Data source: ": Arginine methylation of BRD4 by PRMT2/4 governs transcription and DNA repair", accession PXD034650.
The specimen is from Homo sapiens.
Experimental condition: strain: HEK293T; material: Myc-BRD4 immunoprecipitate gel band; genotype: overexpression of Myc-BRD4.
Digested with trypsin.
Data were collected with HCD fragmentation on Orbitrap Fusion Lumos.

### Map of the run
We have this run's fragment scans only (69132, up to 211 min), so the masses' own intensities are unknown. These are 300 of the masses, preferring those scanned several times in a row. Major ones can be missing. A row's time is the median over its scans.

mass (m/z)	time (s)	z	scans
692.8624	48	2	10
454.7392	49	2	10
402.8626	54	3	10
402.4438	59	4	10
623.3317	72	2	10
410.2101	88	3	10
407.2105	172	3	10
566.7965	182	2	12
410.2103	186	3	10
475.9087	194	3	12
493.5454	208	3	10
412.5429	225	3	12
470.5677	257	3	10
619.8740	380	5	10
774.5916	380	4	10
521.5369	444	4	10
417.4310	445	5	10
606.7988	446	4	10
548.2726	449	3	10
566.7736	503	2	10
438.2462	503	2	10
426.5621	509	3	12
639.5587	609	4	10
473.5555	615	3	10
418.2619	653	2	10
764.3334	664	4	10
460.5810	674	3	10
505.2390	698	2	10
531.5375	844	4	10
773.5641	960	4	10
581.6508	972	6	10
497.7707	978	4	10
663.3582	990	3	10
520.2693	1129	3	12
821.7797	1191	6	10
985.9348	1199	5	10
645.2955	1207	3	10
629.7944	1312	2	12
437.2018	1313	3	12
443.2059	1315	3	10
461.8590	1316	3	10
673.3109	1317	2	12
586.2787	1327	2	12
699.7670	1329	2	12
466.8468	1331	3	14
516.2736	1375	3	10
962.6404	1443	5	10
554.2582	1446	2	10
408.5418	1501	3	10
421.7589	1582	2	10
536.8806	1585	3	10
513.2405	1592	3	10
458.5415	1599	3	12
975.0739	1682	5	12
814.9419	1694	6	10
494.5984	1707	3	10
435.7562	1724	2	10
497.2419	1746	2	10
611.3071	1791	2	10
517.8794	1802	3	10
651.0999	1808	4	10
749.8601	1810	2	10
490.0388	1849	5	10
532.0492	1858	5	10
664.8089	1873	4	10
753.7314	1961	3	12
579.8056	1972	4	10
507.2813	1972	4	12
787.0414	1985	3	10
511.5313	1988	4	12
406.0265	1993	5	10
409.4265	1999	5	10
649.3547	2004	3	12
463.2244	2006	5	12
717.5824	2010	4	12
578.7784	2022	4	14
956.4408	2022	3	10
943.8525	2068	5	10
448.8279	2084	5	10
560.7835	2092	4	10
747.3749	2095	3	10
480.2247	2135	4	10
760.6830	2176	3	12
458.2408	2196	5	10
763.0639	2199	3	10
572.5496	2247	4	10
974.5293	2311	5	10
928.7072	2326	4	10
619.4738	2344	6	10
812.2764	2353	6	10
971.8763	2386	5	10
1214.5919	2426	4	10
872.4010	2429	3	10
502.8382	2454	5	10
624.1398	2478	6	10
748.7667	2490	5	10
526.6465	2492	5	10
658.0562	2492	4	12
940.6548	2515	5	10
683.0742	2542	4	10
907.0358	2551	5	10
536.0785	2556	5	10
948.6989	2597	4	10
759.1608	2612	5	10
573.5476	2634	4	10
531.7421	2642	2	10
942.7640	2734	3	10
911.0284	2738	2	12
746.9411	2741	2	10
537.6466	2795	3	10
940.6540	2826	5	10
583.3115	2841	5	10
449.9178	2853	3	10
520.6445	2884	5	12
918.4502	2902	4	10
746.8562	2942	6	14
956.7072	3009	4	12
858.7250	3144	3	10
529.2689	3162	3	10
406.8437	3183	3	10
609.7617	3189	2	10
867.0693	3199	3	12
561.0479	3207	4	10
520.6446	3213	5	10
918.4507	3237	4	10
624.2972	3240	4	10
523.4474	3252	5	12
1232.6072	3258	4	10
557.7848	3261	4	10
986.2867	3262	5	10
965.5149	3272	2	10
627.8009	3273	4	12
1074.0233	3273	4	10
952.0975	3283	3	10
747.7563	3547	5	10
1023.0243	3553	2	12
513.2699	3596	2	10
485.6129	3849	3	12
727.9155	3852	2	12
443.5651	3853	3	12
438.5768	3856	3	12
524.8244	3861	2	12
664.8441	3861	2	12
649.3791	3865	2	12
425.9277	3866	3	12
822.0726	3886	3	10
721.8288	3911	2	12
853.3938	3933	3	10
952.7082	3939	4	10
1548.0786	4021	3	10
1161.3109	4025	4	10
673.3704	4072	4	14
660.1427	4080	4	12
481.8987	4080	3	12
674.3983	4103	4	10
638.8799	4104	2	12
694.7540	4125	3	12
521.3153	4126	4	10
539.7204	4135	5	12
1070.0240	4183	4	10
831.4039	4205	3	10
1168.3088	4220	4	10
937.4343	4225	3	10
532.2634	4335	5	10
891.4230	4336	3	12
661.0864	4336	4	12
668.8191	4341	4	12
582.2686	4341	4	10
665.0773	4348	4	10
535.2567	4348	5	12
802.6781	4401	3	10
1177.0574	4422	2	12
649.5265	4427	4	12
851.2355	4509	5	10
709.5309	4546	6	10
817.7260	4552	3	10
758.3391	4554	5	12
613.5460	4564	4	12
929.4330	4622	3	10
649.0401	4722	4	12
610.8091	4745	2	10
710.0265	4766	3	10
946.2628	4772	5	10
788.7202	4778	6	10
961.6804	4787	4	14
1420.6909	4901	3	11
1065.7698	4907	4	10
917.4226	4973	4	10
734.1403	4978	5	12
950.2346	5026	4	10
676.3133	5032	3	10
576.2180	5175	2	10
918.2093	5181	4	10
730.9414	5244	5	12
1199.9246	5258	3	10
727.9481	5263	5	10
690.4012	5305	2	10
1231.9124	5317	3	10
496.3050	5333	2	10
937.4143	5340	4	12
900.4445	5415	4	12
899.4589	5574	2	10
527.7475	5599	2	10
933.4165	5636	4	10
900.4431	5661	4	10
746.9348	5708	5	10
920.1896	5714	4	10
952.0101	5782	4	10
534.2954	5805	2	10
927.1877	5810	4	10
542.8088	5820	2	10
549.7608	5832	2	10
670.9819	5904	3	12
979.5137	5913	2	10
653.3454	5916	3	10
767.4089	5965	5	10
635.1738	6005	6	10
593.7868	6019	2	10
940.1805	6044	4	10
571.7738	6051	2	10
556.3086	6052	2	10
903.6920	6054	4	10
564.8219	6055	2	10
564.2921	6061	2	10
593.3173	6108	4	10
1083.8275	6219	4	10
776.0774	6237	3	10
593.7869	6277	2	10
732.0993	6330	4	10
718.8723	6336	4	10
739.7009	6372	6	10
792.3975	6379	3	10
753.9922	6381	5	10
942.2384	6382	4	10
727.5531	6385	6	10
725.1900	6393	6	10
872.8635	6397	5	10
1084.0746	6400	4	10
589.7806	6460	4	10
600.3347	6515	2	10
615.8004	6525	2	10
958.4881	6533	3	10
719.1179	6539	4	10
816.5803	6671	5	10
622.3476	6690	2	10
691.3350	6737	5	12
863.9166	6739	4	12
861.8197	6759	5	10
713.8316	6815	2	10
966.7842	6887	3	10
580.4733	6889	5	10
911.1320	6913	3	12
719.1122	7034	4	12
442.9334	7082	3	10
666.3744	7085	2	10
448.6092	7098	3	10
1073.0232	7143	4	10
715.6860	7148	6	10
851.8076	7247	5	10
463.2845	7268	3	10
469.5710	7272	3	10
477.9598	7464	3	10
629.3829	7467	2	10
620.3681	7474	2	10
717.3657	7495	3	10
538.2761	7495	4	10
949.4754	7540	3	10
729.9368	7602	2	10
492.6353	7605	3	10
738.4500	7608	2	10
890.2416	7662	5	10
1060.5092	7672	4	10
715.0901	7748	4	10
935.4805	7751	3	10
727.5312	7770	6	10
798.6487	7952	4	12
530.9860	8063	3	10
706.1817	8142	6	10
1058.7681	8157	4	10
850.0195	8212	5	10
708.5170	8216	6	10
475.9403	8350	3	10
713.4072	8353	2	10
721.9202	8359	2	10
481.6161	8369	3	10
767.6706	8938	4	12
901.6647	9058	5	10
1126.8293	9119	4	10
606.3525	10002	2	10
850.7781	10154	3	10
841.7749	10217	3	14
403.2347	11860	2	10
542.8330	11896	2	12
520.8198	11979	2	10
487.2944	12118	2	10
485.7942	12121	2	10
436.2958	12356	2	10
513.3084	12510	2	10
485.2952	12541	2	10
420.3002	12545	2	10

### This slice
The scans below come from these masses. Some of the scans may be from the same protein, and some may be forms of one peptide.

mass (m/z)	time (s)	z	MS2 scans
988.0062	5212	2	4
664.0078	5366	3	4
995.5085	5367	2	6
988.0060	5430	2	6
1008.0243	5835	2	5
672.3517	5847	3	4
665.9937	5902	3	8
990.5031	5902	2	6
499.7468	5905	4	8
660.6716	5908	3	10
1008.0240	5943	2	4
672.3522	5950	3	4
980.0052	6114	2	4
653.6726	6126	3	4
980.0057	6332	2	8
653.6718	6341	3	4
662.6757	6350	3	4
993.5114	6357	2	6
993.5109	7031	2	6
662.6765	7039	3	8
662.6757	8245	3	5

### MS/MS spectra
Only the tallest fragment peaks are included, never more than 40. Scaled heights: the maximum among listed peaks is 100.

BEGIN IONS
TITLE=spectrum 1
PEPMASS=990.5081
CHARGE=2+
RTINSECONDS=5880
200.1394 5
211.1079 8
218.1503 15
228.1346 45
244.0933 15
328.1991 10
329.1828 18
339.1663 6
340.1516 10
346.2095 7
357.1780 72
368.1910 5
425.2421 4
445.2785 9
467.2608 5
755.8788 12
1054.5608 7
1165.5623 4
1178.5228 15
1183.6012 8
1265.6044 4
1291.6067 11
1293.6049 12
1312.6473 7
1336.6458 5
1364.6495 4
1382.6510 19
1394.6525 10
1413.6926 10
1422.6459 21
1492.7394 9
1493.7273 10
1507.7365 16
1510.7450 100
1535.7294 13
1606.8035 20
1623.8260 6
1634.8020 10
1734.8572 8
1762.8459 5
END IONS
Ranking: {"INELPTEETEIMIVQAK with a sodium ion in place of a proton (+21.982 Da); the site is not settled": 0.90}
Protein: Bromodomain-containing protein 4 (BRD4, O60885)
Identified fragments: y2 = 218.1503; y3 = 346.2095; y4 = 445.2785; y9 = 1054.5608; y10 = 1183.6012; y11 = 1312.6473; y12 = 1413.6926; y13 = 1510.7450; y13++ = 755.8788; y14 = 1623.8260; b2 = 228.1346; b3 = 357.1780; b10 = 1178.5228; b11 = 1291.6067; b12 = 1422.6459; b13 = 1535.7294; b14 = 1634.8020; b15 = 1762.8459; y3-H2O = 328.1991; y13-H2O = 1492.7394; y13-NH3 = 1493.7273; y14-NH3 = 1606.8035; y15-H2O = 1734.8572; b2-NH3 = 211.1079; b3-H2O = 339.1663; b3-NH3 = 340.1516; a2 = 200.1394; a3 = 329.1828; a12 = 1394.6525; a13 = 1507.7365; internal NE = 244.0933

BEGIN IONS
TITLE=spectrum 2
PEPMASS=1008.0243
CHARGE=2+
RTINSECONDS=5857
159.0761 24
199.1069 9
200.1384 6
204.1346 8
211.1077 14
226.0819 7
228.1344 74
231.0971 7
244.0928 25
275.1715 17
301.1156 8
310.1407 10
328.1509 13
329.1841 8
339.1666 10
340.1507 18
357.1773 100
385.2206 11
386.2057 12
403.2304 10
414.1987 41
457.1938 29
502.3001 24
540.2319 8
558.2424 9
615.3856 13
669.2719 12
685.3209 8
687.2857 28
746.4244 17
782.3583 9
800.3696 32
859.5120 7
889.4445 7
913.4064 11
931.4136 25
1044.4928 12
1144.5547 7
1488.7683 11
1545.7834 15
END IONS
Ranking: no confident match

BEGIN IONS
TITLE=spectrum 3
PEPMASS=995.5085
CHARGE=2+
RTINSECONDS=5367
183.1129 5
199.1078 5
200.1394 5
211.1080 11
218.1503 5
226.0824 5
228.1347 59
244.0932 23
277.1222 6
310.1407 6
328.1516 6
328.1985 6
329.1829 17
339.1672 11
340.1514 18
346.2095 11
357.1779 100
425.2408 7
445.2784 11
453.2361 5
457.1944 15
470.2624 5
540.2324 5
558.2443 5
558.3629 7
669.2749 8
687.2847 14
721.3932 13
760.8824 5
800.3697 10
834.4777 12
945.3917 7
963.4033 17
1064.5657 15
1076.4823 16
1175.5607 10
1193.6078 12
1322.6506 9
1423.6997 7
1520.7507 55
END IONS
Against scan 1, the neutral mass is about 10.00 Da heavier. The peaks in common include scan 1's b2, b3, y2, y3 and y4. Moved by the same mass: scan 1's y9 to 1064.5657, y10 to 1193.6078, y11 to 1322.6506, y12 to 1423.6997, y13 to 1520.7507.
Ranking: {"INELPTEETEIM(+31.99)IVQAK": 0.90}
Protein: Bromodomain-containing protein 4 (BRD4, O60885)
Identified fragments: y2 = 218.1503; y3 = 346.2095; y4 = 445.2784; y5 = 558.3629; y6 = 721.3932; y7 = 834.4777; y9 = 1064.5657; y10 = 1193.6078; y11 = 1322.6506; y12 = 1423.6997; y13 = 1520.7507; y13++ = 760.8824; b2 = 228.1347; b3 = 357.1779; b4 = 470.2624; y3-H2O = 328.1985; b2-NH3 = 211.1080; b3-H2O = 339.1672; b3-NH3 = 340.1514; b4-NH3 = 453.2361; a2 = 200.1394; a3 = 329.1829; internal PT = 199.1078; internal NE-H2O = 226.0824; internal NE = 244.0932; internal IM(+31.99) = 277.1222; internal PTE-H2O = 310.1407; internal PTE = 328.1516; internal PTEE = 457.1944; internal PTEET = 558.2443; internal PTEETE = 687.2847

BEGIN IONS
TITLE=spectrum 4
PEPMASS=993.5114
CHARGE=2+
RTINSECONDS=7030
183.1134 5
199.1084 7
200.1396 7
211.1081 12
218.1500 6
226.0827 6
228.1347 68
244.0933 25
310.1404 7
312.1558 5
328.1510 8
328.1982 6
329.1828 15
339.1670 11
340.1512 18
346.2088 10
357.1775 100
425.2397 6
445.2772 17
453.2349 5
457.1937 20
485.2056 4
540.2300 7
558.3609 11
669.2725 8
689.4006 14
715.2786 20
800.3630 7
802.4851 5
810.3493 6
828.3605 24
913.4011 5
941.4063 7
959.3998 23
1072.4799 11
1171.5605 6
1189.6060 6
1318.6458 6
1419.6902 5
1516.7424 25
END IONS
Against scan 3, the neutral mass is about 3.99 Da lighter. Recurring here: scan 3's b2, b3, y2, y3, y4 and y5. Shifted by that mass: that scan's y10 to 1189.6060, y11 to 1318.6458, y12 to 1419.6902, y13 to 1516.7424.
Ranking: {"INELPTEET(+27.99)EIMIVQAK": 0.85}
Protein: Bromodomain-containing protein 4 (BRD4, O60885)
Identified fragments: y2 = 218.1500; y3 = 346.2088; y4 = 445.2772; y5 = 558.3609; y6 = 689.4006; y7 = 802.4851; y10 = 1189.6060; y11 = 1318.6458; y12 = 1419.6902; y13 = 1516.7424; b2 = 228.1347; b3 = 357.1775; y3-H2O = 328.1982; b2-NH3 = 211.1081; b3-H2O = 339.1670; b3-NH3 = 340.1512; b4-NH3 = 453.2349; a2 = 200.1396; a3 = 329.1828; internal PT = 199.1084; internal NE-H2O = 226.0827; internal NE = 244.0933; internal PTE-H2O = 310.1404; internal PTE = 328.1510; internal PTEE = 457.1937; internal PTEET(+27.99)E = 715.2786

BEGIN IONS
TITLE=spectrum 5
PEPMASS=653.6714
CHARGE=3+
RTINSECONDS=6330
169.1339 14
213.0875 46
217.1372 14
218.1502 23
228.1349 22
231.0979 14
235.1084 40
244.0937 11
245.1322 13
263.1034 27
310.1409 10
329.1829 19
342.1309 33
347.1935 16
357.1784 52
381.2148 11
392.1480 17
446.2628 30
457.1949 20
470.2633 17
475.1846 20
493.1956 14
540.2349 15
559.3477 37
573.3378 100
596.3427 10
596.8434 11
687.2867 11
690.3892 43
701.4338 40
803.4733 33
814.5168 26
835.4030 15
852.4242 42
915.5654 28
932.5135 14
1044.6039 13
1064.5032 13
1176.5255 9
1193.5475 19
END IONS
Against scan 1, this peptide measures about 21.01 Da lighter. The peaks in common include scan 1's b2, b3 and y2.
Ranking: {"INELPTEETEIMIVQ(+0.98)AK": 0.99}
Protein: Bromodomain-containing protein 4 (BRD4, O60885)
Identified fragments: y2 = 218.1502; y3 = 347.1935; y4 = 446.2628; y5 = 559.3477; y6 = 690.3892; y7 = 803.4733; y8 = 932.5135; b2 = 228.1349; b3 = 357.1784; b4 = 470.2633; a3 = 329.1829; internal PTEE = 457.1949; internal PTEETE = 687.2867

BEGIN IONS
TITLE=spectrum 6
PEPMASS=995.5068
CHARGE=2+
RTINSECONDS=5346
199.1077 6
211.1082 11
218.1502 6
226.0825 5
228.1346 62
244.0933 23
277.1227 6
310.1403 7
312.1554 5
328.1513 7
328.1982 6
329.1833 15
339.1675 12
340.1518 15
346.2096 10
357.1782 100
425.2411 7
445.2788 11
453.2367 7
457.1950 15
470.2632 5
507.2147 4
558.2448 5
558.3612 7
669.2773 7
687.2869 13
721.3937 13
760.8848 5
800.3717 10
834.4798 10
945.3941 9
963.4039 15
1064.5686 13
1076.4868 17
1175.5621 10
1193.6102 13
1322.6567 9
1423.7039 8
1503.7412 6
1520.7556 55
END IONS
Same precursor as scan 3 and at about the same time. The peaks in common include scan 3's y6, y7, y9, y10, y11, y12, y13 and y13++.
Ranking: {"INELPTEETEIM(+31.99)IVQAK": 0.90}
Protein: Bromodomain-containing protein 4 (BRD4, O60885)
Identified fragments: y2 = 218.1502; y3 = 346.2096; y4 = 445.2788; y5 = 558.3612; y6 = 721.3937; y7 = 834.4798; y9 = 1064.5686; y10 = 1193.6102; y11 = 1322.6567; y12 = 1423.7039; y13 = 1520.7556; y13++ = 760.8848; b2 = 228.1346; b3 = 357.1782; b4 = 470.2632; y3-H2O = 328.1982; y13-NH3 = 1503.7412; b2-NH3 = 211.1082; b3-H2O = 339.1675; b3-NH3 = 340.1518; b4-NH3 = 453.2367; a3 = 329.1833; internal PT = 199.1077; internal NE-H2O = 226.0825; internal NE = 244.0933; internal IM(+31.99) = 277.1227; internal PTE-H2O = 310.1403; internal PTE = 328.1513; internal PTEE = 457.1950; internal TEIM(+31.99) = 507.2147; internal PTEET = 558.2448; internal PTEETE = 687.2869

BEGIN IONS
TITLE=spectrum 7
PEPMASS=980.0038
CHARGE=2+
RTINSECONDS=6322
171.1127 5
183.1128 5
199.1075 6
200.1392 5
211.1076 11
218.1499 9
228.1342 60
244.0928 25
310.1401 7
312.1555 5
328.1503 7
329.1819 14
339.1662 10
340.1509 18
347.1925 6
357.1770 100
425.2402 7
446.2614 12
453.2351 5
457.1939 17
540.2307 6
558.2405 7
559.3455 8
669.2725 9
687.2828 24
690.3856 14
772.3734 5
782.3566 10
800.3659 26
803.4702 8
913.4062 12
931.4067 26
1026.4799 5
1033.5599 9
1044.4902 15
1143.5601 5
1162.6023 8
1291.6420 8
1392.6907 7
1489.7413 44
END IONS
The same neutral mass as scan 5, in a different charge state and at about the same time. The peaks in common include that scan's b2, b3, y2, y3, y4, y5, y6 and y7.
Ranking: {"INELPTEETEIMIVQ(+0.98)AK": 0.99}
Protein: Bromodomain-containing protein 4 (BRD4, O60885)
Identified fragments: y2 = 218.1499; y3 = 347.1925; y4 = 446.2614; y5 = 559.3455; y6 = 690.3856; y7 = 803.4702; y9 = 1033.5599; y10 = 1162.6023; y11 = 1291.6420; y12 = 1392.6907; y13 = 1489.7413; b2 = 228.1342; b3 = 357.1770; b2-NH3 = 211.1076; b3-H2O = 339.1662; b3-NH3 = 340.1509; b4-NH3 = 453.2351; a2 = 200.1392; a3 = 329.1819; internal PT-CO = 171.1127; internal PT = 199.1075; internal NE = 244.0928; internal PTE-H2O = 310.1401; internal PTE = 328.1503; internal PTEE = 457.1939; internal PTEET = 558.2405; internal PTEETE = 687.2828

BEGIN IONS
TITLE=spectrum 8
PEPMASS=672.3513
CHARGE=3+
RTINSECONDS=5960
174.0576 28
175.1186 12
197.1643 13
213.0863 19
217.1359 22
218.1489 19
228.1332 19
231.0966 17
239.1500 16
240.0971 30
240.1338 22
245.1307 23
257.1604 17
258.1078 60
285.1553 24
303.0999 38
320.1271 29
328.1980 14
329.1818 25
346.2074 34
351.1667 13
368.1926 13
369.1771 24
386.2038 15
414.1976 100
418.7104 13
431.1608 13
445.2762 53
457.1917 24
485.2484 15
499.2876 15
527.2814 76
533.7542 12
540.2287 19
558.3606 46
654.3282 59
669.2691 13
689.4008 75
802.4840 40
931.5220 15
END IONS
Relative to scan 3, the neutral mass is about 25.03 Da heavier. Recurring here: that scan's y2, y3, y4 and y5.
Ranking: {"(+57.02)-INELPTEETEIMIVQAK": 0.65, "INE(+57.02)LPTEETEIMIVQAK": 0.05}
The fragments leave the site open.
Protein: Bromodomain-containing protein 4 (BRD4, O60885), if the peptide is right
Identified fragments, assuming the first: y2 = 218.1489; y3 = 346.2074; y4 = 445.2762; y5 = 558.3606; y6 = 689.4008; y7 = 802.4840; y8 = 931.5220; b2 = 285.1553; b3 = 414.1976; b4 = 527.2814; y3-H2O = 328.1980; y3-NH3 = 329.1818; a2 = 257.1604; a3 = 386.2038; a4 = 499.2876; internal TE-H2O = 213.0863; internal IM-CO = 217.1359; internal VQ = 228.1332; internal TE = 231.0966; internal IM = 245.1307; internal PTEE = 457.1917

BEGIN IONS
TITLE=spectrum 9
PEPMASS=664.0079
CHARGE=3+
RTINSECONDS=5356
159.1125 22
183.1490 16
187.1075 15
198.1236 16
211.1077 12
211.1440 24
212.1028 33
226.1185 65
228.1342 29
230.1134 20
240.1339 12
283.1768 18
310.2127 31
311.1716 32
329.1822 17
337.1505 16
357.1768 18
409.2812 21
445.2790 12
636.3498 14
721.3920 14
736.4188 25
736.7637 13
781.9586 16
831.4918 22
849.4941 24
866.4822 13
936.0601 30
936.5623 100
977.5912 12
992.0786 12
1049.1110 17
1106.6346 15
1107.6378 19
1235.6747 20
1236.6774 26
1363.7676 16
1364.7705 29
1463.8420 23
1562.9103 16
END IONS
Ranking: {"INELPTEETEIM(+31.99)IVQAK": 0.40}
Protein: Bromodomain-containing protein 4 (BRD4, O60885), if the peptide is right
Identified fragments: y4 = 445.2790; y6 = 721.3920; b2 = 228.1342; b3 = 357.1768; b2-NH3 = 211.1077; a3 = 329.1822

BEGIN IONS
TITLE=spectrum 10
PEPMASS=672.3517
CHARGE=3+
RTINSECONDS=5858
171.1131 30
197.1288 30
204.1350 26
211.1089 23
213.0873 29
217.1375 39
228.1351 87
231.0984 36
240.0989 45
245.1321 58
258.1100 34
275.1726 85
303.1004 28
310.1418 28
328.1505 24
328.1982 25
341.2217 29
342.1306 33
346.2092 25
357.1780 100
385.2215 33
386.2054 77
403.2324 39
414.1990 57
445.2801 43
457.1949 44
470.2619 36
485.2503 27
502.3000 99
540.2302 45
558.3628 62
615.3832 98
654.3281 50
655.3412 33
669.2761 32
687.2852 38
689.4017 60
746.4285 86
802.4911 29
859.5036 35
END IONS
Ranking: no peptide assigned

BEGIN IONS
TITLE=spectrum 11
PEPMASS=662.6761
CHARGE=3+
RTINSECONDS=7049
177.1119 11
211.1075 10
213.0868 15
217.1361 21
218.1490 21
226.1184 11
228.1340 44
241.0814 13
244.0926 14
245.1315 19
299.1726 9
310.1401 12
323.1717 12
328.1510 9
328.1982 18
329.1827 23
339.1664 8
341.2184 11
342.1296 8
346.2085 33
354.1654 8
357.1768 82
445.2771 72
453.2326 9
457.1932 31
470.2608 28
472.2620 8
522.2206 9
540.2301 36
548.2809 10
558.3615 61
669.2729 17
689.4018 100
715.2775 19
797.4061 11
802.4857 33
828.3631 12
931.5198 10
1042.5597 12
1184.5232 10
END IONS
Same neutral mass as scan 4, at another charge and at about the same time. Recurring here: that scan's b2, b3, y2, y3, y4, y5, y6 and y7.
Ranking: {"INELPTEET(+27.99)EIMIVQAK": 0.85, "INELPT(+27.99)EETEIMIVQAK": 0.05}
The fragments leave the site open.
Protein: Bromodomain-containing protein 4 (BRD4, O60885)
Identified fragments, assuming the first: y2 = 218.1490; y3 = 346.2085; y4 = 445.2771; y5 = 558.3615; y6 = 689.4018; y7 = 802.4857; y8 = 931.5198; b2 = 228.1340; b3 = 357.1768; b4 = 470.2608; b7 = 797.4061; b10 = 1184.5232; y3-H2O = 328.1982; y9-H2O = 1042.5597; b2-NH3 = 211.1075; b3-H2O = 339.1664; b4-NH3 = 453.2326; a3 = 329.1827; internal IM-CO = 217.1361; internal NE = 244.0926; internal IM = 245.1315; internal VQA = 299.1726; internal PTE-H2O = 310.1401; internal PTE = 328.1510; internal IVQ = 341.2184; internal PTEE = 457.1932; internal MIVQ = 472.2620; internal PTEET(+27.99)E = 715.2775

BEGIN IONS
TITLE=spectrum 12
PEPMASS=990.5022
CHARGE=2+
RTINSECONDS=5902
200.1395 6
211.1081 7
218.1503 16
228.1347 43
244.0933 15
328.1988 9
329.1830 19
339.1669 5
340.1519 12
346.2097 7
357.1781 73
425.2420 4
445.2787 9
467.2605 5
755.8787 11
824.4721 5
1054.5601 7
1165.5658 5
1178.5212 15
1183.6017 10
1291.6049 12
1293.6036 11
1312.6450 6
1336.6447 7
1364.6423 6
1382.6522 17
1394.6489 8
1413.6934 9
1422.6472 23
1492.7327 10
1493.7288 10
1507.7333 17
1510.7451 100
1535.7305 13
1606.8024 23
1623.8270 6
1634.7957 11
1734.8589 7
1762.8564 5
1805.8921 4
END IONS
The same precursor as scan 1 and at about the same time. The peaks in common include scan 1's y4, y9, y10, y11, y12, y13, y13++ and y14.
Ranking: {"INELPTEETEIMIVQAK with a sodium ion in place of a proton (+21.982 Da); the site is not settled": 0.90}
Protein: Bromodomain-containing protein 4 (BRD4, O60885)
Identified fragments: y2 = 218.1503; y3 = 346.2097; y4 = 445.2787; y9 = 1054.5601; y10 = 1183.6017; y11 = 1312.6450; y12 = 1413.6934; y13 = 1510.7451; y13++ = 755.8787; y14 = 1623.8270; b2 = 228.1347; b3 = 357.1781; b10 = 1178.5212; b11 = 1291.6049; b12 = 1422.6472; b13 = 1535.7305; b14 = 1634.7957; b15 = 1762.8564; y3-H2O = 328.1988; y13-H2O = 1492.7327; y13-NH3 = 1493.7288; y14-NH3 = 1606.8024; y15-H2O = 1734.8589; b2-NH3 = 211.1081; b3-H2O = 339.1669; b3-NH3 = 340.1519; a2 = 200.1395; a3 = 329.1830; a12 = 1394.6489; a13 = 1507.7333; internal NE = 244.0933

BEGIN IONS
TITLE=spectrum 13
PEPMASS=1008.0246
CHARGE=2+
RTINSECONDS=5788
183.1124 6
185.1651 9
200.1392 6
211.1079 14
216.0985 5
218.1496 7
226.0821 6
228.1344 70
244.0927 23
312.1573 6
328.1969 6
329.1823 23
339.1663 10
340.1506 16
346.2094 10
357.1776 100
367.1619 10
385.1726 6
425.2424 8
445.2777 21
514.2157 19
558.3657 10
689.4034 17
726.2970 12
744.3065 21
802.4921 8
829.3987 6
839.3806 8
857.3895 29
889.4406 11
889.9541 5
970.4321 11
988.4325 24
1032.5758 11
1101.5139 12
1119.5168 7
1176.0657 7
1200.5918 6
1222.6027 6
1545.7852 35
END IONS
Ranking: {"INELPTE(+57.02)ETEIMIVQAK": 0.35, "INELPTEE(+57.02)TEIMIVQAK": 0.35}
The fragments leave the site open.
Protein: Bromodomain-containing protein 4 (BRD4, O60885), if the peptide is right
Identified fragments, assuming the first: y2 = 218.1496; y3 = 346.2094; y4 = 445.2777; y5 = 558.3657; y6 = 689.4034; y7 = 802.4921; y9 = 1032.5758; y13 = 1545.7852; b2 = 228.1344; b3 = 357.1776; y3-H2O = 328.1969; b2-NH3 = 211.1079; b3-H2O = 339.1663; b3-NH3 = 340.1506; a2 = 200.1392; a3 = 329.1823; internal NE-CO = 216.0985; internal NE-H2O = 226.0821; internal NE = 244.0927; internal PTE(+57.02)-H2O = 367.1619; internal PTE(+57.02) = 385.1726; internal PTE(+57.02)E = 514.2157; internal PTE(+57.02)ETE = 744.3065

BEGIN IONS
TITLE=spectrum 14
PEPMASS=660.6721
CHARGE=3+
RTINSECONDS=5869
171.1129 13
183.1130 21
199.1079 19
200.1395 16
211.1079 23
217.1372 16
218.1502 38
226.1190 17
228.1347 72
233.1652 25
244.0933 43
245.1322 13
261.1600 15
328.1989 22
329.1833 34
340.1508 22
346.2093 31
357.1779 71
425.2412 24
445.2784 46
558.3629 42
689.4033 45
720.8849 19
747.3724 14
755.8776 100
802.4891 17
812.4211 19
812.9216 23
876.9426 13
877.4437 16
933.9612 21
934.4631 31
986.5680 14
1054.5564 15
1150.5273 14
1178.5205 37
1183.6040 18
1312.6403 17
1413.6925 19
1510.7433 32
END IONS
The same neutral mass as scan 12, in a different charge state. Shared peaks include that scan's y3, y4, y9, y10, y11, y12, y13 and y13++.
Ranking: {"INELPTEETEIMIVQAK plus a sodium ion in place of a proton (+21.982 Da), site not determined": 0.90}
Protein: Bromodomain-containing protein 4 (BRD4, O60885)
Identified fragments: y2 = 218.1502; y3 = 346.2093; y4 = 445.2784; y5 = 558.3629; y6 = 689.4033; y7 = 802.4891; y9 = 1054.5564; y10 = 1183.6040; y11 = 1312.6403; y12 = 1413.6925; y13 = 1510.7433; y13++ = 755.8776; y14++ = 812.4211; y15++ = 876.9426; y16++ = 933.9612; b2 = 228.1347; b3 = 357.1779; b10 = 1178.5205; y3-H2O = 328.1989; b2-NH3 = 211.1079; b3-NH3 = 340.1508; a2 = 200.1395; a3 = 329.1833; a10 = 1150.5273; internal PT-CO = 171.1129; internal PT = 199.1079; internal IM-CO = 217.1372; internal NE = 244.0933; internal IM = 245.1322; y14++ isotope = 812.9216; y15++ isotope = 877.4437; y16++ isotope = 934.4631

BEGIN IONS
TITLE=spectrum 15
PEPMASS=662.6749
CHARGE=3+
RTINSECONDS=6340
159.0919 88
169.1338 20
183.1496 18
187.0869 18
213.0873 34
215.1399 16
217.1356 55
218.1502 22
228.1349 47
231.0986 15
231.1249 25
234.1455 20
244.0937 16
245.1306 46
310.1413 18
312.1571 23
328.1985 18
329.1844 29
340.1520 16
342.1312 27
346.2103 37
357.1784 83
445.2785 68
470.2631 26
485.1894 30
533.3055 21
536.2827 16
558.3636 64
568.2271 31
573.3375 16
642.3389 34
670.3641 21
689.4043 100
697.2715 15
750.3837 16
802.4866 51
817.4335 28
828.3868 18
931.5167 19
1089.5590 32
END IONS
Ranking: {"INELPT(+27.99)EETEIMIVQAK": 0.20, "INELPTEET(+27.99)EIMIVQAK": 0.20}
The fragments leave the site open.
Protein: Bromodomain-containing protein 4 (BRD4, O60885), if the peptide is right
Identified fragments, assuming the first: y2 = 218.1502; y3 = 346.2103; y4 = 445.2785; y5 = 558.3636; y6 = 689.4043; y7 = 802.4866; b2 = 228.1349; b3 = 357.1784; b4 = 470.2631; y3-H2O = 328.1985; b3-NH3 = 340.1520; a3 = 329.1844; internal ET-H2O = 213.0873; internal IM-CO = 217.1356; internal ET = 231.0986; internal NE = 244.0937; internal IM = 245.1306; internal PT(+27.99)EE = 485.1894

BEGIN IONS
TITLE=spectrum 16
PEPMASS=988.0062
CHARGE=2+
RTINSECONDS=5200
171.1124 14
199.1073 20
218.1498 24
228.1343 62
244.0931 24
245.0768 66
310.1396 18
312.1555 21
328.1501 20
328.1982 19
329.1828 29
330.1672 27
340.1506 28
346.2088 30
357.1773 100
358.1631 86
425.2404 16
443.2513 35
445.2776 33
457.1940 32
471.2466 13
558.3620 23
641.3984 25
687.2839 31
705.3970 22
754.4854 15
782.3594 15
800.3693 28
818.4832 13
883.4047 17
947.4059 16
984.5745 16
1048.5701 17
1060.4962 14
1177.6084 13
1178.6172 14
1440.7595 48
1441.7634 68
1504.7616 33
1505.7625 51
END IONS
Ranking: {"INELPTEETEIM(+15.99)IVQAK at M+1": 0.35, "IN(+0.98)ELPTEETEIM(+15.99)IVQAK": 0.15}
Either deamidation, or the instrument picked a heavier isotope.
Protein: Bromodomain-containing protein 4 (BRD4, O60885), if the peptide is right
Identified fragments, assuming the first: y2 = 218.1498; y3 = 346.2088; y4 = 445.2776; y5 = 558.3620; y6 = 705.3970; y7 = 818.4832; y9 = 1048.5701; y10 = 1177.6084; y13 = 1504.7616; b2 = 228.1343; b3 = 357.1773; y3-H2O = 328.1982; y6-CH4SO = 641.3984; y7-CH4SO = 754.4854; y9-CH4SO = 984.5745; y13-CH4SO = 1440.7595; b3-NH3 = 340.1506; a3 = 329.1828; internal PTE-H2O = 310.1396; internal PTE = 328.1501; internal PTEE = 457.1940; internal PTEETE = 687.2839; y10 isotope = 1178.6172; y13-CH4SO isotope = 1441.7634; y13 isotope = 1505.7625

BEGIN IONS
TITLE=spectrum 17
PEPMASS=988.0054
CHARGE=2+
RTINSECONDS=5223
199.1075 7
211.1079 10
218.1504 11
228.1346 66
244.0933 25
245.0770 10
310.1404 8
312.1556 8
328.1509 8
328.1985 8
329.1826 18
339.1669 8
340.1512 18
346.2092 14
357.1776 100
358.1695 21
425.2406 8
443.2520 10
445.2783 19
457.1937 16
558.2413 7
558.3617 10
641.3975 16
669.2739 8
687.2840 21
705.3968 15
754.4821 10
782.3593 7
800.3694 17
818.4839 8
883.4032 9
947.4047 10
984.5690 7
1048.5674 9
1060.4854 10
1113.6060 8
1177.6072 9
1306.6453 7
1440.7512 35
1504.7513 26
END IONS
Ranking: {"INELPTEETEIM(+15.99)IVQAK at M+1": 0.80}
Protein: Bromodomain-containing protein 4 (BRD4, O60885), if the peptide is right
Identified fragments: y2 = 218.1504; y3 = 346.2092; y4 = 445.2783; y5 = 558.3617; y6 = 705.3968; y7 = 818.4839; y9 = 1048.5674; y10 = 1177.6072; y13 = 1504.7513; b2 = 228.1346; b3 = 357.1776; y3-H2O = 328.1985; y6-CH4SO = 641.3975; y7-CH4SO = 754.4821; y9-CH4SO = 984.5690; y13-CH4SO = 1440.7512; b2-NH3 = 211.1079; b3-H2O = 339.1669; b3-NH3 = 340.1512; a3 = 329.1826; internal PT = 199.1075; internal NE = 244.0933; internal PTE-H2O = 310.1404; internal PTE = 328.1509; internal PTEE = 457.1937; internal PTEET = 558.2413; internal PTEETE = 687.2840

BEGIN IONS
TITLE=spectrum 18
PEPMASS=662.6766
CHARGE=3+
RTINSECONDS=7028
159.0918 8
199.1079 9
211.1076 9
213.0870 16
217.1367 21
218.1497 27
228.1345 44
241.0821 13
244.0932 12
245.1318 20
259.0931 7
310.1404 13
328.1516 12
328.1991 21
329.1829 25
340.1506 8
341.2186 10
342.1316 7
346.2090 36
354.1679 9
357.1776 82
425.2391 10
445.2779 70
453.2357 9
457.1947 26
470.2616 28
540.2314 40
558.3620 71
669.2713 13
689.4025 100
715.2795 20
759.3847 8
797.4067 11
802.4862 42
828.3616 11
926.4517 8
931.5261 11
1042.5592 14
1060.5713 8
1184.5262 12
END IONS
The same neutral mass as scan 4, at another charge and at about the same time. The peaks in common include that scan's b2, b3, y2, y3, y4, y5, y6 and y7.
Ranking: {"INELPTEET(+27.99)EIMIVQAK": 0.90}
Protein: Bromodomain-containing protein 4 (BRD4, O60885)
Identified fragments: y2 = 218.1497; y3 = 346.2090; y4 = 445.2779; y5 = 558.3620; y6 = 689.4025; y7 = 802.4862; y8 = 931.5261; y9 = 1060.5713; b2 = 228.1345; b3 = 357.1776; b4 = 470.2616; b7 = 797.4067; b8 = 926.4517; b10 = 1184.5262; y3-H2O = 328.1991; y9-H2O = 1042.5592; b2-NH3 = 211.1076; b3-NH3 = 340.1506; b4-NH3 = 453.2357; a3 = 329.1829; internal PT = 199.1079; internal IM-CO = 217.1367; internal EE-H2O = 241.0821; internal NE = 244.0932; internal IM = 245.1318; internal EE = 259.0931; internal PTE-H2O = 310.1404; internal PTE = 328.1516; internal IVQ = 341.2186; internal PTEE = 457.1947; internal PTEET(+27.99)E = 715.2795

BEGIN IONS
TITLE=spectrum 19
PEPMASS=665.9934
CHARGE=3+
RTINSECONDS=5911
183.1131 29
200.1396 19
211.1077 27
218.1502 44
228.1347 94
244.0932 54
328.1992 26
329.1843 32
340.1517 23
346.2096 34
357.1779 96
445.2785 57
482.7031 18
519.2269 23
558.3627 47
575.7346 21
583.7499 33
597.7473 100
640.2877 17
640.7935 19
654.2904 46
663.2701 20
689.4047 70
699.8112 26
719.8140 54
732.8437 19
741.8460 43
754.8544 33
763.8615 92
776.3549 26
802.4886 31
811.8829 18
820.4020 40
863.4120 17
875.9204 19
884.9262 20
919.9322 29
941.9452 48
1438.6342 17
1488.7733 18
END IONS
Against scan 3, the neutral mass is about 5.96 Da heavier. The peaks in common include that scan's b2, b3, y2, y3, y4 and y5. Shifted by that mass, divided by the ion's charge: scan 3's y13++ to 763.8615.
Ranking: {"INELPTEETEIMIVQAK and a calcium ion in place of two protons (+37.947 Da), position not fixed by the fragments": 0.90}
Protein: Bromodomain-containing protein 4 (BRD4, O60885)
Identified fragments: y2 = 218.1502; y3 = 346.2096; y4 = 445.2785; y5 = 558.3627; y6 = 689.4047; y7 = 802.4886; y13++ = 763.8615; y14++ = 820.4020; y15++ = 884.9262; y16++ = 941.9452; b2 = 228.1347; b3 = 357.1779; y3-H2O = 328.1992; y13-H2O++ = 754.8544; y14-NH3++ = 811.8829; y15-H2O++ = 875.9204; b2-NH3 = 211.1077; b3-NH3 = 340.1517; a2 = 200.1396; a3 = 329.1843; internal NE = 244.0932

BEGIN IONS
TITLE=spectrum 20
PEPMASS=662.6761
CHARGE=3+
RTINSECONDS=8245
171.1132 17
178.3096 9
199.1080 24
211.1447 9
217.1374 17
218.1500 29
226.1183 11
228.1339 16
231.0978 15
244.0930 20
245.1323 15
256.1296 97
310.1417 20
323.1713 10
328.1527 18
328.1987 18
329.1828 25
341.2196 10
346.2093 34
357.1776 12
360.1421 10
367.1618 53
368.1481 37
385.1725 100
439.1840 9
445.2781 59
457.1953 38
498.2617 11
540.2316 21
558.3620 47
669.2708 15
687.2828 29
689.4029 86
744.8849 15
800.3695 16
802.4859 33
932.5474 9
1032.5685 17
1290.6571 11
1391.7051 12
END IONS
Same precursor as scan 11, but 20 min later. A modification may sit on another residue here, which would move the fragments between the two sites. Shared peaks include that scan's y2, y3, y4, y5, y6 and y7.
Ranking: {"(+27.99)-INELPTEETEIMIVQAK": 0.75}
Protein: Bromodomain-containing protein 4 (BRD4, O60885), if the peptide is right
Identified fragments: y2 = 218.1500; y3 = 346.2093; y4 = 445.2781; y5 = 558.3620; y6 = 689.4029; y7 = 802.4859; y9 = 1032.5685; y11 = 1290.6571; y12 = 1391.7051; y13++ = 744.8849; b2 = 256.1296; b3 = 385.1725; b4 = 498.2617; y3-H2O = 328.1987; y3-NH3 = 329.1828; b3-H2O = 367.1618; b3-NH3 = 368.1481; a2 = 228.1339; a3 = 357.1776; internal PT-CO = 171.1132; internal PT = 199.1080; internal LP = 211.1447; internal IM-CO = 217.1374; internal TE = 231.0978; internal NE = 244.0930; internal IM = 245.1323; internal PTE-H2O = 310.1417; internal PTE = 328.1527; internal IVQ = 341.2196; internal TEE = 360.1421; internal PTEE = 457.1953; internal PTEETE = 687.2828

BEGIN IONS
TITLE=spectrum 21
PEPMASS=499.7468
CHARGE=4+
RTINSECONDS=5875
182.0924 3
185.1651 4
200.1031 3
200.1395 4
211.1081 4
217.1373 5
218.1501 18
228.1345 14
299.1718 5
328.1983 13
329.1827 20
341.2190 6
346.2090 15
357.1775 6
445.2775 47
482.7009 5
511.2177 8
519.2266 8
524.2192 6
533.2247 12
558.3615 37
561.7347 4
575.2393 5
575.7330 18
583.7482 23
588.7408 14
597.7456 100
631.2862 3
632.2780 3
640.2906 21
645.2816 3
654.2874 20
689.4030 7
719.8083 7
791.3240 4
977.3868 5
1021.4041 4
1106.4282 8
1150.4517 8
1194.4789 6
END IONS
Same neutral mass as scan 19, at another charge. The peaks in common include that scan's b2, b3, y2, y3, y4, y5 and y6.
Ranking: {"INELPTEETEIMIVQAK and a calcium ion in place of two protons (+37.947 Da), position not fixed by the fragments": 0.90}
Protein: Bromodomain-containing protein 4 (BRD4, O60885)
Identified fragments: y2 = 218.1501; y3 = 346.2090; y4 = 445.2775; y5 = 558.3615; y6 = 689.4030; b2 = 228.1345; b3 = 357.1775; b10 = 1194.4789; y3-H2O = 328.1983; b2-NH3 = 211.1081; a2 = 200.1395; a3 = 329.1827; internal VQA = 299.1718; internal IVQ = 341.2190

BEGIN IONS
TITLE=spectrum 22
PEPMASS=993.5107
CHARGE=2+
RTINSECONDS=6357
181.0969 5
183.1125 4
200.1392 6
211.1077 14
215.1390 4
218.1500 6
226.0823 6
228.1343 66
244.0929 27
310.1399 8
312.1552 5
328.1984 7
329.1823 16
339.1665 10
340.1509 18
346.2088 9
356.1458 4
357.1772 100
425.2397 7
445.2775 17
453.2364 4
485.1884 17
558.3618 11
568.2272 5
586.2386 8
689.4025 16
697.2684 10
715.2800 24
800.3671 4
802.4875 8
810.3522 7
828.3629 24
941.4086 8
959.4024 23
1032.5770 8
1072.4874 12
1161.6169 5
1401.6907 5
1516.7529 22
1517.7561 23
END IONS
The same neutral mass as scan 11, in a different charge state, but 12 min earlier. A modification may sit on another residue here, which would move the fragments between the two sites. Recurring here: that scan's b2, b3, y2, y3, y4, y5, y6 and y7.
Ranking: {"INELPT(+27.99)EETEIMIVQAK": 0.85}
Protein: Bromodomain-containing protein 4 (BRD4, O60885)
Identified fragments: y2 = 218.1500; y3 = 346.2088; y4 = 445.2775; y5 = 558.3618; y6 = 689.4025; y7 = 802.4875; y9 = 1032.5770; y10 = 1161.6169; y13 = 1516.7529; b2 = 228.1343; b3 = 357.1772; y3-H2O = 328.1984; y12-H2O = 1401.6907; b2-NH3 = 211.1077; b3-H2O = 339.1665; b3-NH3 = 340.1509; b4-NH3 = 453.2364; a2 = 200.1392; a3 = 329.1823; internal NE-H2O = 226.0823; internal NE = 244.0929; internal PT(+27.99)E = 356.1458; internal PT(+27.99)EE = 485.1884; internal PT(+27.99)EET = 586.2386; internal PT(+27.99)EETE = 715.2800; y13 isotope = 1517.7561

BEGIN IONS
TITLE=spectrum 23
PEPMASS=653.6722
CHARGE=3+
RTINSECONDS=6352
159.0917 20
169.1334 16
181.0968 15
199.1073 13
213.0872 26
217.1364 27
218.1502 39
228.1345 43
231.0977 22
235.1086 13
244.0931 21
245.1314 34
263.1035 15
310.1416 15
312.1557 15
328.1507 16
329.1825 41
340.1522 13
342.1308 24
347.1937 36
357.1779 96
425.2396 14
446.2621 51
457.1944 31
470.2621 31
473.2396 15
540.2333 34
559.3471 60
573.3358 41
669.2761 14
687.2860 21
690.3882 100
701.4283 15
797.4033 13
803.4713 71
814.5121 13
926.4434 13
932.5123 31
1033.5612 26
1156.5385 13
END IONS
The same neutral mass as scan 7, at another charge. Recurring here: scan 7's b3, y2, y3, y4, y5, y6, y7 and y9.
Ranking: {"INELPTEETEIMIVQ(+0.98)AK": 0.99}
Protein: Bromodomain-containing protein 4 (BRD4, O60885)
Identified fragments: y2 = 218.1502; y3 = 347.1937; y4 = 446.2621; y5 = 559.3471; y6 = 690.3882; y7 = 803.4713; y8 = 932.5123; y9 = 1033.5612; b2 = 228.1345; b3 = 357.1779; b4 = 470.2621; b7 = 797.4033; b8 = 926.4434; b10 = 1156.5385; b3-NH3 = 340.1522; a3 = 329.1825; internal PT-H2O = 181.0968; internal PT = 199.1073; internal TE-H2O = 213.0872; internal IM-CO = 217.1364; internal TE = 231.0977; internal NE = 244.0931; internal IM = 245.1314; internal PTE-H2O = 310.1416; internal PTE = 328.1507; internal PTEE = 457.1944; internal PTEETE = 687.2860

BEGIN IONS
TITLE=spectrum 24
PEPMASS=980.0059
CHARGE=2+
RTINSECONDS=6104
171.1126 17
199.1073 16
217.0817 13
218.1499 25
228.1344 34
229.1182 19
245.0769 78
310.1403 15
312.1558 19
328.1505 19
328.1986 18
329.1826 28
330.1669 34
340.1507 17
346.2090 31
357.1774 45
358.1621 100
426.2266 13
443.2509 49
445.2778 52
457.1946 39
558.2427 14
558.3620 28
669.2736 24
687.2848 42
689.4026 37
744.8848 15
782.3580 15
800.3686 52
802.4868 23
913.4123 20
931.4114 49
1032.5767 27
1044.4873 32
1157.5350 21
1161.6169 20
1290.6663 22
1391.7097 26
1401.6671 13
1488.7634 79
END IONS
Relative to scan 12, this peptide measures about 20.99 Da lighter. Shared peaks include scan 12's y2, y3 and y4.
Ranking: {"IN(+0.98)ELPTEETEIMIVQAK": 0.95}
Protein: Bromodomain-containing protein 4 (BRD4, O60885)
Identified fragments: y2 = 218.1499; y3 = 346.2090; y4 = 445.2778; y5 = 558.3620; y6 = 689.4026; y7 = 802.4868; y9 = 1032.5767; y10 = 1161.6169; y11 = 1290.6663; y12 = 1391.7097; y13 = 1488.7634; y13++ = 744.8848; b2 = 229.1182; b3 = 358.1621; y3-H2O = 328.1986; y3-NH3 = 329.1826; b3-H2O = 340.1507; a3 = 330.1669; internal PT-CO = 171.1126; internal PT = 199.1073; internal N(+0.98)E-CO = 217.0817; internal VQ = 228.1344; internal N(+0.98)E = 245.0769; internal PTE-H2O = 310.1403; internal PTE = 328.1505; internal PTEE = 457.1946; internal PTEET = 558.2427; internal PTEETE = 687.2848

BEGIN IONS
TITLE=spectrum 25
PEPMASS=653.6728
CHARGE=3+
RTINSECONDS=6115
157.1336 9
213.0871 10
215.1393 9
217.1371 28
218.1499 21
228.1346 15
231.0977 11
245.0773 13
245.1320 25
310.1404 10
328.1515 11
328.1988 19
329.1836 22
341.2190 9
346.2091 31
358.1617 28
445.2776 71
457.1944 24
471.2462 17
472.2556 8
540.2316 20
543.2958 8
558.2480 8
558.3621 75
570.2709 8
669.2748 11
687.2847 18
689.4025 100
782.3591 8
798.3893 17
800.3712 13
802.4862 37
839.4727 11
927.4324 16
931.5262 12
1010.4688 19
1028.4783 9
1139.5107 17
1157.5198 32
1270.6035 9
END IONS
Same neutral mass as scan 24, at another charge and at about the same time. The peaks in common include scan 24's b3, y2, y3, y4, y5, y6 and y7.
Ranking: {"IN(+0.98)ELPTEETEIMIVQAK": 0.65}
Protein: Bromodomain-containing protein 4 (BRD4, O60885), if the peptide is right
Identified fragments: y2 = 218.1499; y3 = 346.2091; y4 = 445.2776; y5 = 558.3621; y6 = 689.4025; y7 = 802.4862; y8 = 931.5262; b3 = 358.1617; b4 = 471.2462; b7 = 798.3893; b8 = 927.4324; b9 = 1028.4783; b10 = 1157.5198; b11 = 1270.6035; y3-H2O = 328.1988; y3-NH3 = 329.1836; b9-H2O = 1010.4688; b10-H2O = 1139.5107; internal TE-H2O = 213.0871; internal IM-CO = 217.1371; internal VQ = 228.1346; internal TE = 231.0977; internal N(+0.98)E = 245.0773; internal IM = 245.1320; internal PTE-H2O = 310.1404; internal PTE = 328.1515; internal IVQ = 341.2190; internal PTEE = 457.1944; internal PTEETE = 687.2847

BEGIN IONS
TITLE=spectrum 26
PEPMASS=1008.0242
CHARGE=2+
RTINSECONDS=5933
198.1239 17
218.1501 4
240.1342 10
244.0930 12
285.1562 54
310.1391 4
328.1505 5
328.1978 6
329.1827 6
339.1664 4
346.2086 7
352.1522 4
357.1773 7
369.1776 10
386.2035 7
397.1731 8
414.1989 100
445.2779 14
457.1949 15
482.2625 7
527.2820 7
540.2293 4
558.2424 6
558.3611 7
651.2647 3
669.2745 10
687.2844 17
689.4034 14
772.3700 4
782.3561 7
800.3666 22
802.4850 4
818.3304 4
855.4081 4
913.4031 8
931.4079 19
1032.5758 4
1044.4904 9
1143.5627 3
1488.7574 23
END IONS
Relative to scan 19, the neutral mass is about 19.08 Da heavier. Recurring here: that scan's y2, y3, y4, y5, y6 and y7.
Ranking: {"(+57.02)-INELPTEETEIMIVQAK": 0.70}
Protein: Bromodomain-containing protein 4 (BRD4, O60885), if the peptide is right
Identified fragments: y2 = 218.1501; y3 = 346.2086; y4 = 445.2779; y5 = 558.3611; y6 = 689.4034; y7 = 802.4850; y9 = 1032.5758; y13 = 1488.7574; b2 = 285.1562; b3 = 414.1989; b4 = 527.2820; y3-H2O = 328.1978; y3-NH3 = 329.1827; b3-NH3 = 397.1731; a3 = 386.2035; internal NE = 244.0930; internal PTE-H2O = 310.1391; internal PTE = 328.1505; internal NEL-H2O = 339.1664; internal NEL = 357.1773; internal PTEE = 457.1949; internal PTEET = 558.2424; internal PTEETE = 687.2844

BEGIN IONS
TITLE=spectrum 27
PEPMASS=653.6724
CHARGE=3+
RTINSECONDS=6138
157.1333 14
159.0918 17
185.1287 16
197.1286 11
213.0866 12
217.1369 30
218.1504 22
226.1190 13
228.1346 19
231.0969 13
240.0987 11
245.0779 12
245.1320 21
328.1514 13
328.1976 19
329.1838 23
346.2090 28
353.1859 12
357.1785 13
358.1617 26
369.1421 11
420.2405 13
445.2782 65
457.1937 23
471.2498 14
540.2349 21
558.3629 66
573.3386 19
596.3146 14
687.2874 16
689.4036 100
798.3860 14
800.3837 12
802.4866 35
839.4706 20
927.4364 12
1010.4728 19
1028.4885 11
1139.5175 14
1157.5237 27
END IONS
The same neutral mass as scan 24, in a different charge state. Shared peaks include scan 24's b3, y2, y3, y4, y5, y6 and y7.
Ranking: {"IN(+0.98)ELPTEETEIMIVQAK": 0.50}
Protein: Bromodomain-containing protein 4 (BRD4, O60885), if the peptide is right
Identified fragments: y2 = 218.1504; y3 = 346.2090; y4 = 445.2782; y5 = 558.3629; y6 = 689.4036; y7 = 802.4866; b3 = 358.1617; b4 = 471.2498; b7 = 798.3860; b8 = 927.4364; b9 = 1028.4885; b10 = 1157.5237; y3-H2O = 328.1976; y3-NH3 = 329.1838; b9-H2O = 1010.4728; b10-H2O = 1139.5175; internal TE-H2O = 213.0866; internal IM-CO = 217.1369; internal VQ = 228.1346; internal TE = 231.0969; internal N(+0.98)E = 245.0779; internal IM = 245.1320; internal PTE = 328.1514; internal PTEE = 457.1937; internal PTEETE = 687.2874

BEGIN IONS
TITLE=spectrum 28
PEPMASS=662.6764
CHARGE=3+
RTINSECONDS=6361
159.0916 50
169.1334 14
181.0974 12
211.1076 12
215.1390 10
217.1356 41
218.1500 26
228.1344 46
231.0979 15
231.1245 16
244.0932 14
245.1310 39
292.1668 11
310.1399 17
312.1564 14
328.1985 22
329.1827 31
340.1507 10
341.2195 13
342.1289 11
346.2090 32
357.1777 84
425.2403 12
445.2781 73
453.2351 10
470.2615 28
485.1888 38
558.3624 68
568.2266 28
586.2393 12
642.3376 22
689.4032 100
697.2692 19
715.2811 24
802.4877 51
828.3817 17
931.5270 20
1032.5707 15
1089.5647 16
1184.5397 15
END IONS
The same neutral mass as scan 22, in a different charge state and at about the same time. The peaks in common include that scan's b3, y2, y3, y4, y5, y6, y7 and y9.
Ranking: {"INELPT(+27.99)EETEIMIVQAK": 0.80, "INELPTEET(+27.99)EIMIVQAK": 0.05}
The fragments leave the site open.
Protein: Bromodomain-containing protein 4 (BRD4, O60885)
Identified fragments, assuming the first: y2 = 218.1500; y3 = 346.2090; y4 = 445.2781; y5 = 558.3624; y6 = 689.4032; y7 = 802.4877; y8 = 931.5270; y9 = 1032.5707; b2 = 228.1344; b3 = 357.1777; b4 = 470.2615; b10 = 1184.5397; y3-H2O = 328.1985; b2-NH3 = 211.1076; b3-NH3 = 340.1507; b4-NH3 = 453.2351; a3 = 329.1827; internal IM-CO = 217.1356; internal ET = 231.0979; internal NE = 244.0932; internal IM = 245.1310; internal IVQ = 341.2195; internal PT(+27.99)EE = 485.1888; internal PT(+27.99)EET = 586.2393; internal PT(+27.99)EETE = 715.2811

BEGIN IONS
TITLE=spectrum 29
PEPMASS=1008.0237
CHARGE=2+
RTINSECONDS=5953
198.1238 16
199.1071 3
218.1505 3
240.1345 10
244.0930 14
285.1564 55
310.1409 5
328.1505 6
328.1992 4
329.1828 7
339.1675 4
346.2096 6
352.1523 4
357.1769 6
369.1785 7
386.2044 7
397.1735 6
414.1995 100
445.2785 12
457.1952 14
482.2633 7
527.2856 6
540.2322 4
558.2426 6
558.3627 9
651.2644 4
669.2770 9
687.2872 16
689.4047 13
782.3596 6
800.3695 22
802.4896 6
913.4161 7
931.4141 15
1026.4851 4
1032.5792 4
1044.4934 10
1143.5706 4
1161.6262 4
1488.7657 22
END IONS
Relative to scan 19, this peptide measures about 19.07 Da heavier. Recurring here: scan 19's y2, y3, y4, y5, y6 and y7.
Ranking: {"(+57.02)-INELPTEETEIMIVQAK": 0.70}
Protein: Bromodomain-containing protein 4 (BRD4, O60885), if the peptide is right
Identified fragments: y2 = 218.1505; y3 = 346.2096; y4 = 445.2785; y5 = 558.3627; y6 = 689.4047; y7 = 802.4896; y9 = 1032.5792; y10 = 1161.6262; y13 = 1488.7657; b2 = 285.1564; b3 = 414.1995; b4 = 527.2856; y3-H2O = 328.1992; y3-NH3 = 329.1828; b3-NH3 = 397.1735; a3 = 386.2044; internal PT = 199.1071; internal NE = 244.0930; internal PTE-H2O = 310.1409; internal PTE = 328.1505; internal NEL-H2O = 339.1675; internal NEL = 357.1769; internal PTEE = 457.1952; internal PTEET = 558.2426; internal PTEETE = 687.2872

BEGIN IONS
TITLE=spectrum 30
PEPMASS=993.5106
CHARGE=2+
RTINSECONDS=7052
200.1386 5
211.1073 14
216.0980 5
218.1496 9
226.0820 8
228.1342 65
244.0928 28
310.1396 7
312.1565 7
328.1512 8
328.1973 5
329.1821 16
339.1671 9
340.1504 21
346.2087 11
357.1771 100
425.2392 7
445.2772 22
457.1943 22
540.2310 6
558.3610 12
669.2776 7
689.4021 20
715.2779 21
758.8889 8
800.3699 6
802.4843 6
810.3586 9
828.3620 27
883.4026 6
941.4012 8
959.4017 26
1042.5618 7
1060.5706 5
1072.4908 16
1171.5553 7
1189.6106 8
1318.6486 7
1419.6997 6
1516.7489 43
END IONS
Same neutral mass as scan 11, at another charge and at about the same time. Shared peaks include that scan's b2, b3, y2, y3, y4, y5, y6 and y7.
Ranking: {"INELPTEET(+27.99)EIMIVQAK": 0.90}
Protein: Bromodomain-containing protein 4 (BRD4, O60885)
Identified fragments: y2 = 218.1496; y3 = 346.2087; y4 = 445.2772; y5 = 558.3610; y6 = 689.4021; y7 = 802.4843; y9 = 1060.5706; y10 = 1189.6106; y11 = 1318.6486; y12 = 1419.6997; y13 = 1516.7489; y13++ = 758.8889; b2 = 228.1342; b3 = 357.1771; y3-H2O = 328.1973; y9-H2O = 1042.5618; b2-NH3 = 211.1073; b3-H2O = 339.1671; b3-NH3 = 340.1504; a2 = 200.1386; a3 = 329.1821; internal NE-CO = 216.0980; internal NE-H2O = 226.0820; internal NE = 244.0928; internal PTE-H2O = 310.1396; internal PTE = 328.1512; internal PTEE = 457.1943; internal PTEET(+27.99)E = 715.2779

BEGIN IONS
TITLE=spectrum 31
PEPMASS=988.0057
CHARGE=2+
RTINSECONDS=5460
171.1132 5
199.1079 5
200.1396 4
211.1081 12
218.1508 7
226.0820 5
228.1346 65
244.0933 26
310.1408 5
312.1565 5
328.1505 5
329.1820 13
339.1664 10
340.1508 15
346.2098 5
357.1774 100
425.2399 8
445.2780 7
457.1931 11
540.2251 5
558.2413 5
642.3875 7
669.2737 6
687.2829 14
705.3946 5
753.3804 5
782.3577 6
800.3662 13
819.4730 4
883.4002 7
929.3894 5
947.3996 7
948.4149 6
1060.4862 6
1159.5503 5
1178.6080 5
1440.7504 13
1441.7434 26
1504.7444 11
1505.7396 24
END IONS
Ranking: unknown

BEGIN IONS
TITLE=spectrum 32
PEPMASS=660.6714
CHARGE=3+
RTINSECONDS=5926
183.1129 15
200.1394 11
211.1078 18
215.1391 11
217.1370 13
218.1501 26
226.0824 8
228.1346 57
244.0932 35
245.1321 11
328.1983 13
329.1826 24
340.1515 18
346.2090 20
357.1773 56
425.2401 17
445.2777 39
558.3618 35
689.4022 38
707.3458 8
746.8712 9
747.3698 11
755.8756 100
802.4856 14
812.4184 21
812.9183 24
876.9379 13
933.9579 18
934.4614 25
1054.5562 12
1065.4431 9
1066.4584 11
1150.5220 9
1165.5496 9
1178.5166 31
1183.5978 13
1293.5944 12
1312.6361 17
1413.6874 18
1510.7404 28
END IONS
Same precursor as scan 14. A modification may sit on another residue here, which would move the fragments between the two sites. Recurring here: scan 14's y10, y11, y12, y13, y13++, y14++, y15++ and y16++.
Ranking: {"INELPTEETEIMIVQAK and a sodium ion in place of a proton (+21.982 Da), position not fixed by the fragments": 0.90}
Protein: Bromodomain-containing protein 4 (BRD4, O60885)
Identified fragments: y2 = 218.1501; y3 = 346.2090; y4 = 445.2777; y5 = 558.3618; y6 = 689.4022; y7 = 802.4856; y10 = 1183.5978; y11 = 1312.6361; y12 = 1413.6874; y12++ = 707.3458; y13 = 1510.7404; y13++ = 755.8756; y14++ = 812.4184; y15++ = 876.9379; y16++ = 933.9579; b2 = 228.1346; b3 = 357.1773; b10 = 1178.5166; y3-H2O = 328.1983; y13-H2O++ = 746.8712; b2-NH3 = 211.1078; b3-NH3 = 340.1515; a2 = 200.1394; a3 = 329.1826; a10 = 1150.5220; internal IM-CO = 217.1370; internal NE-H2O = 226.0824; internal NE = 244.0932; internal IM = 245.1321; y13-H2O++ isotope = 747.3698; y14++ isotope = 812.9183; y16++ isotope = 934.4614

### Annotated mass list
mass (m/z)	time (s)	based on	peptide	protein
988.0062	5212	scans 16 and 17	INELPTEETEIM(+15.99)IVQAK at M+1 (uncertain)	BRD4, if the peptide is right
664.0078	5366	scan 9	INELPTEETEIM(+31.99)IVQAK (only a guess)	BRD4, if the peptide is right
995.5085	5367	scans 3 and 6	INELPTEETEIM(+31.99)IVQAK	BRD4
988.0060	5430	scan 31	unassigned	-
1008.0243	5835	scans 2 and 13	INELPTE(+57.02)ETEIMIVQAK (only a guess)	BRD4, if the peptide is right
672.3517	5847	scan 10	unassigned	-
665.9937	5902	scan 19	INELPTEETEIMIVQAK plus a calcium ion in place of two protons (+37.947 Da), site not determined	BRD4
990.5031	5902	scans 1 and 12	INELPTEETEIMIVQAK, carrying a sodium ion in place of a proton (+21.982 Da) at an undetermined site	BRD4
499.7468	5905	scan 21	INELPTEETEIMIVQAK with a calcium ion in place of two protons (+37.947 Da) (unlocalised)	BRD4
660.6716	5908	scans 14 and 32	INELPTEETEIMIVQAK, carrying a sodium ion in place of a proton (+21.982 Da) at an undetermined site	BRD4
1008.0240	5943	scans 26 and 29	(+57.02)-INELPTEETEIMIVQAK (uncertain)	BRD4, if the peptide is right
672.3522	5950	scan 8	(+57.02)-INELPTEETEIMIVQAK (uncertain)	BRD4, if the peptide is right
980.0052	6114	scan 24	IN(+0.98)ELPTEETEIMIVQAK	BRD4
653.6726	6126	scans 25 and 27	IN(+0.98)ELPTEETEIMIVQAK (uncertain)	BRD4, if the peptide is right
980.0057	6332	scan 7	INELPTEETEIMIVQ(+0.98)AK	BRD4
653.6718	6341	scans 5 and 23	INELPTEETEIMIVQ(+0.98)AK	BRD4
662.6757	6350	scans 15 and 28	INELPT(+27.99)EETEIMIVQAK (site uncertain)	BRD4
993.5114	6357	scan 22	INELPT(+27.99)EETEIMIVQAK	BRD4
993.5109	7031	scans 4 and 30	INELPTEET(+27.99)EIMIVQAK	BRD4
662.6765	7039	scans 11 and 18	INELPTEET(+27.99)EIMIVQAK	BRD4
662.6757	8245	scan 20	(+27.99)-INELPTEETEIMIVQAK (uncertain)	BRD4, if the peptide is right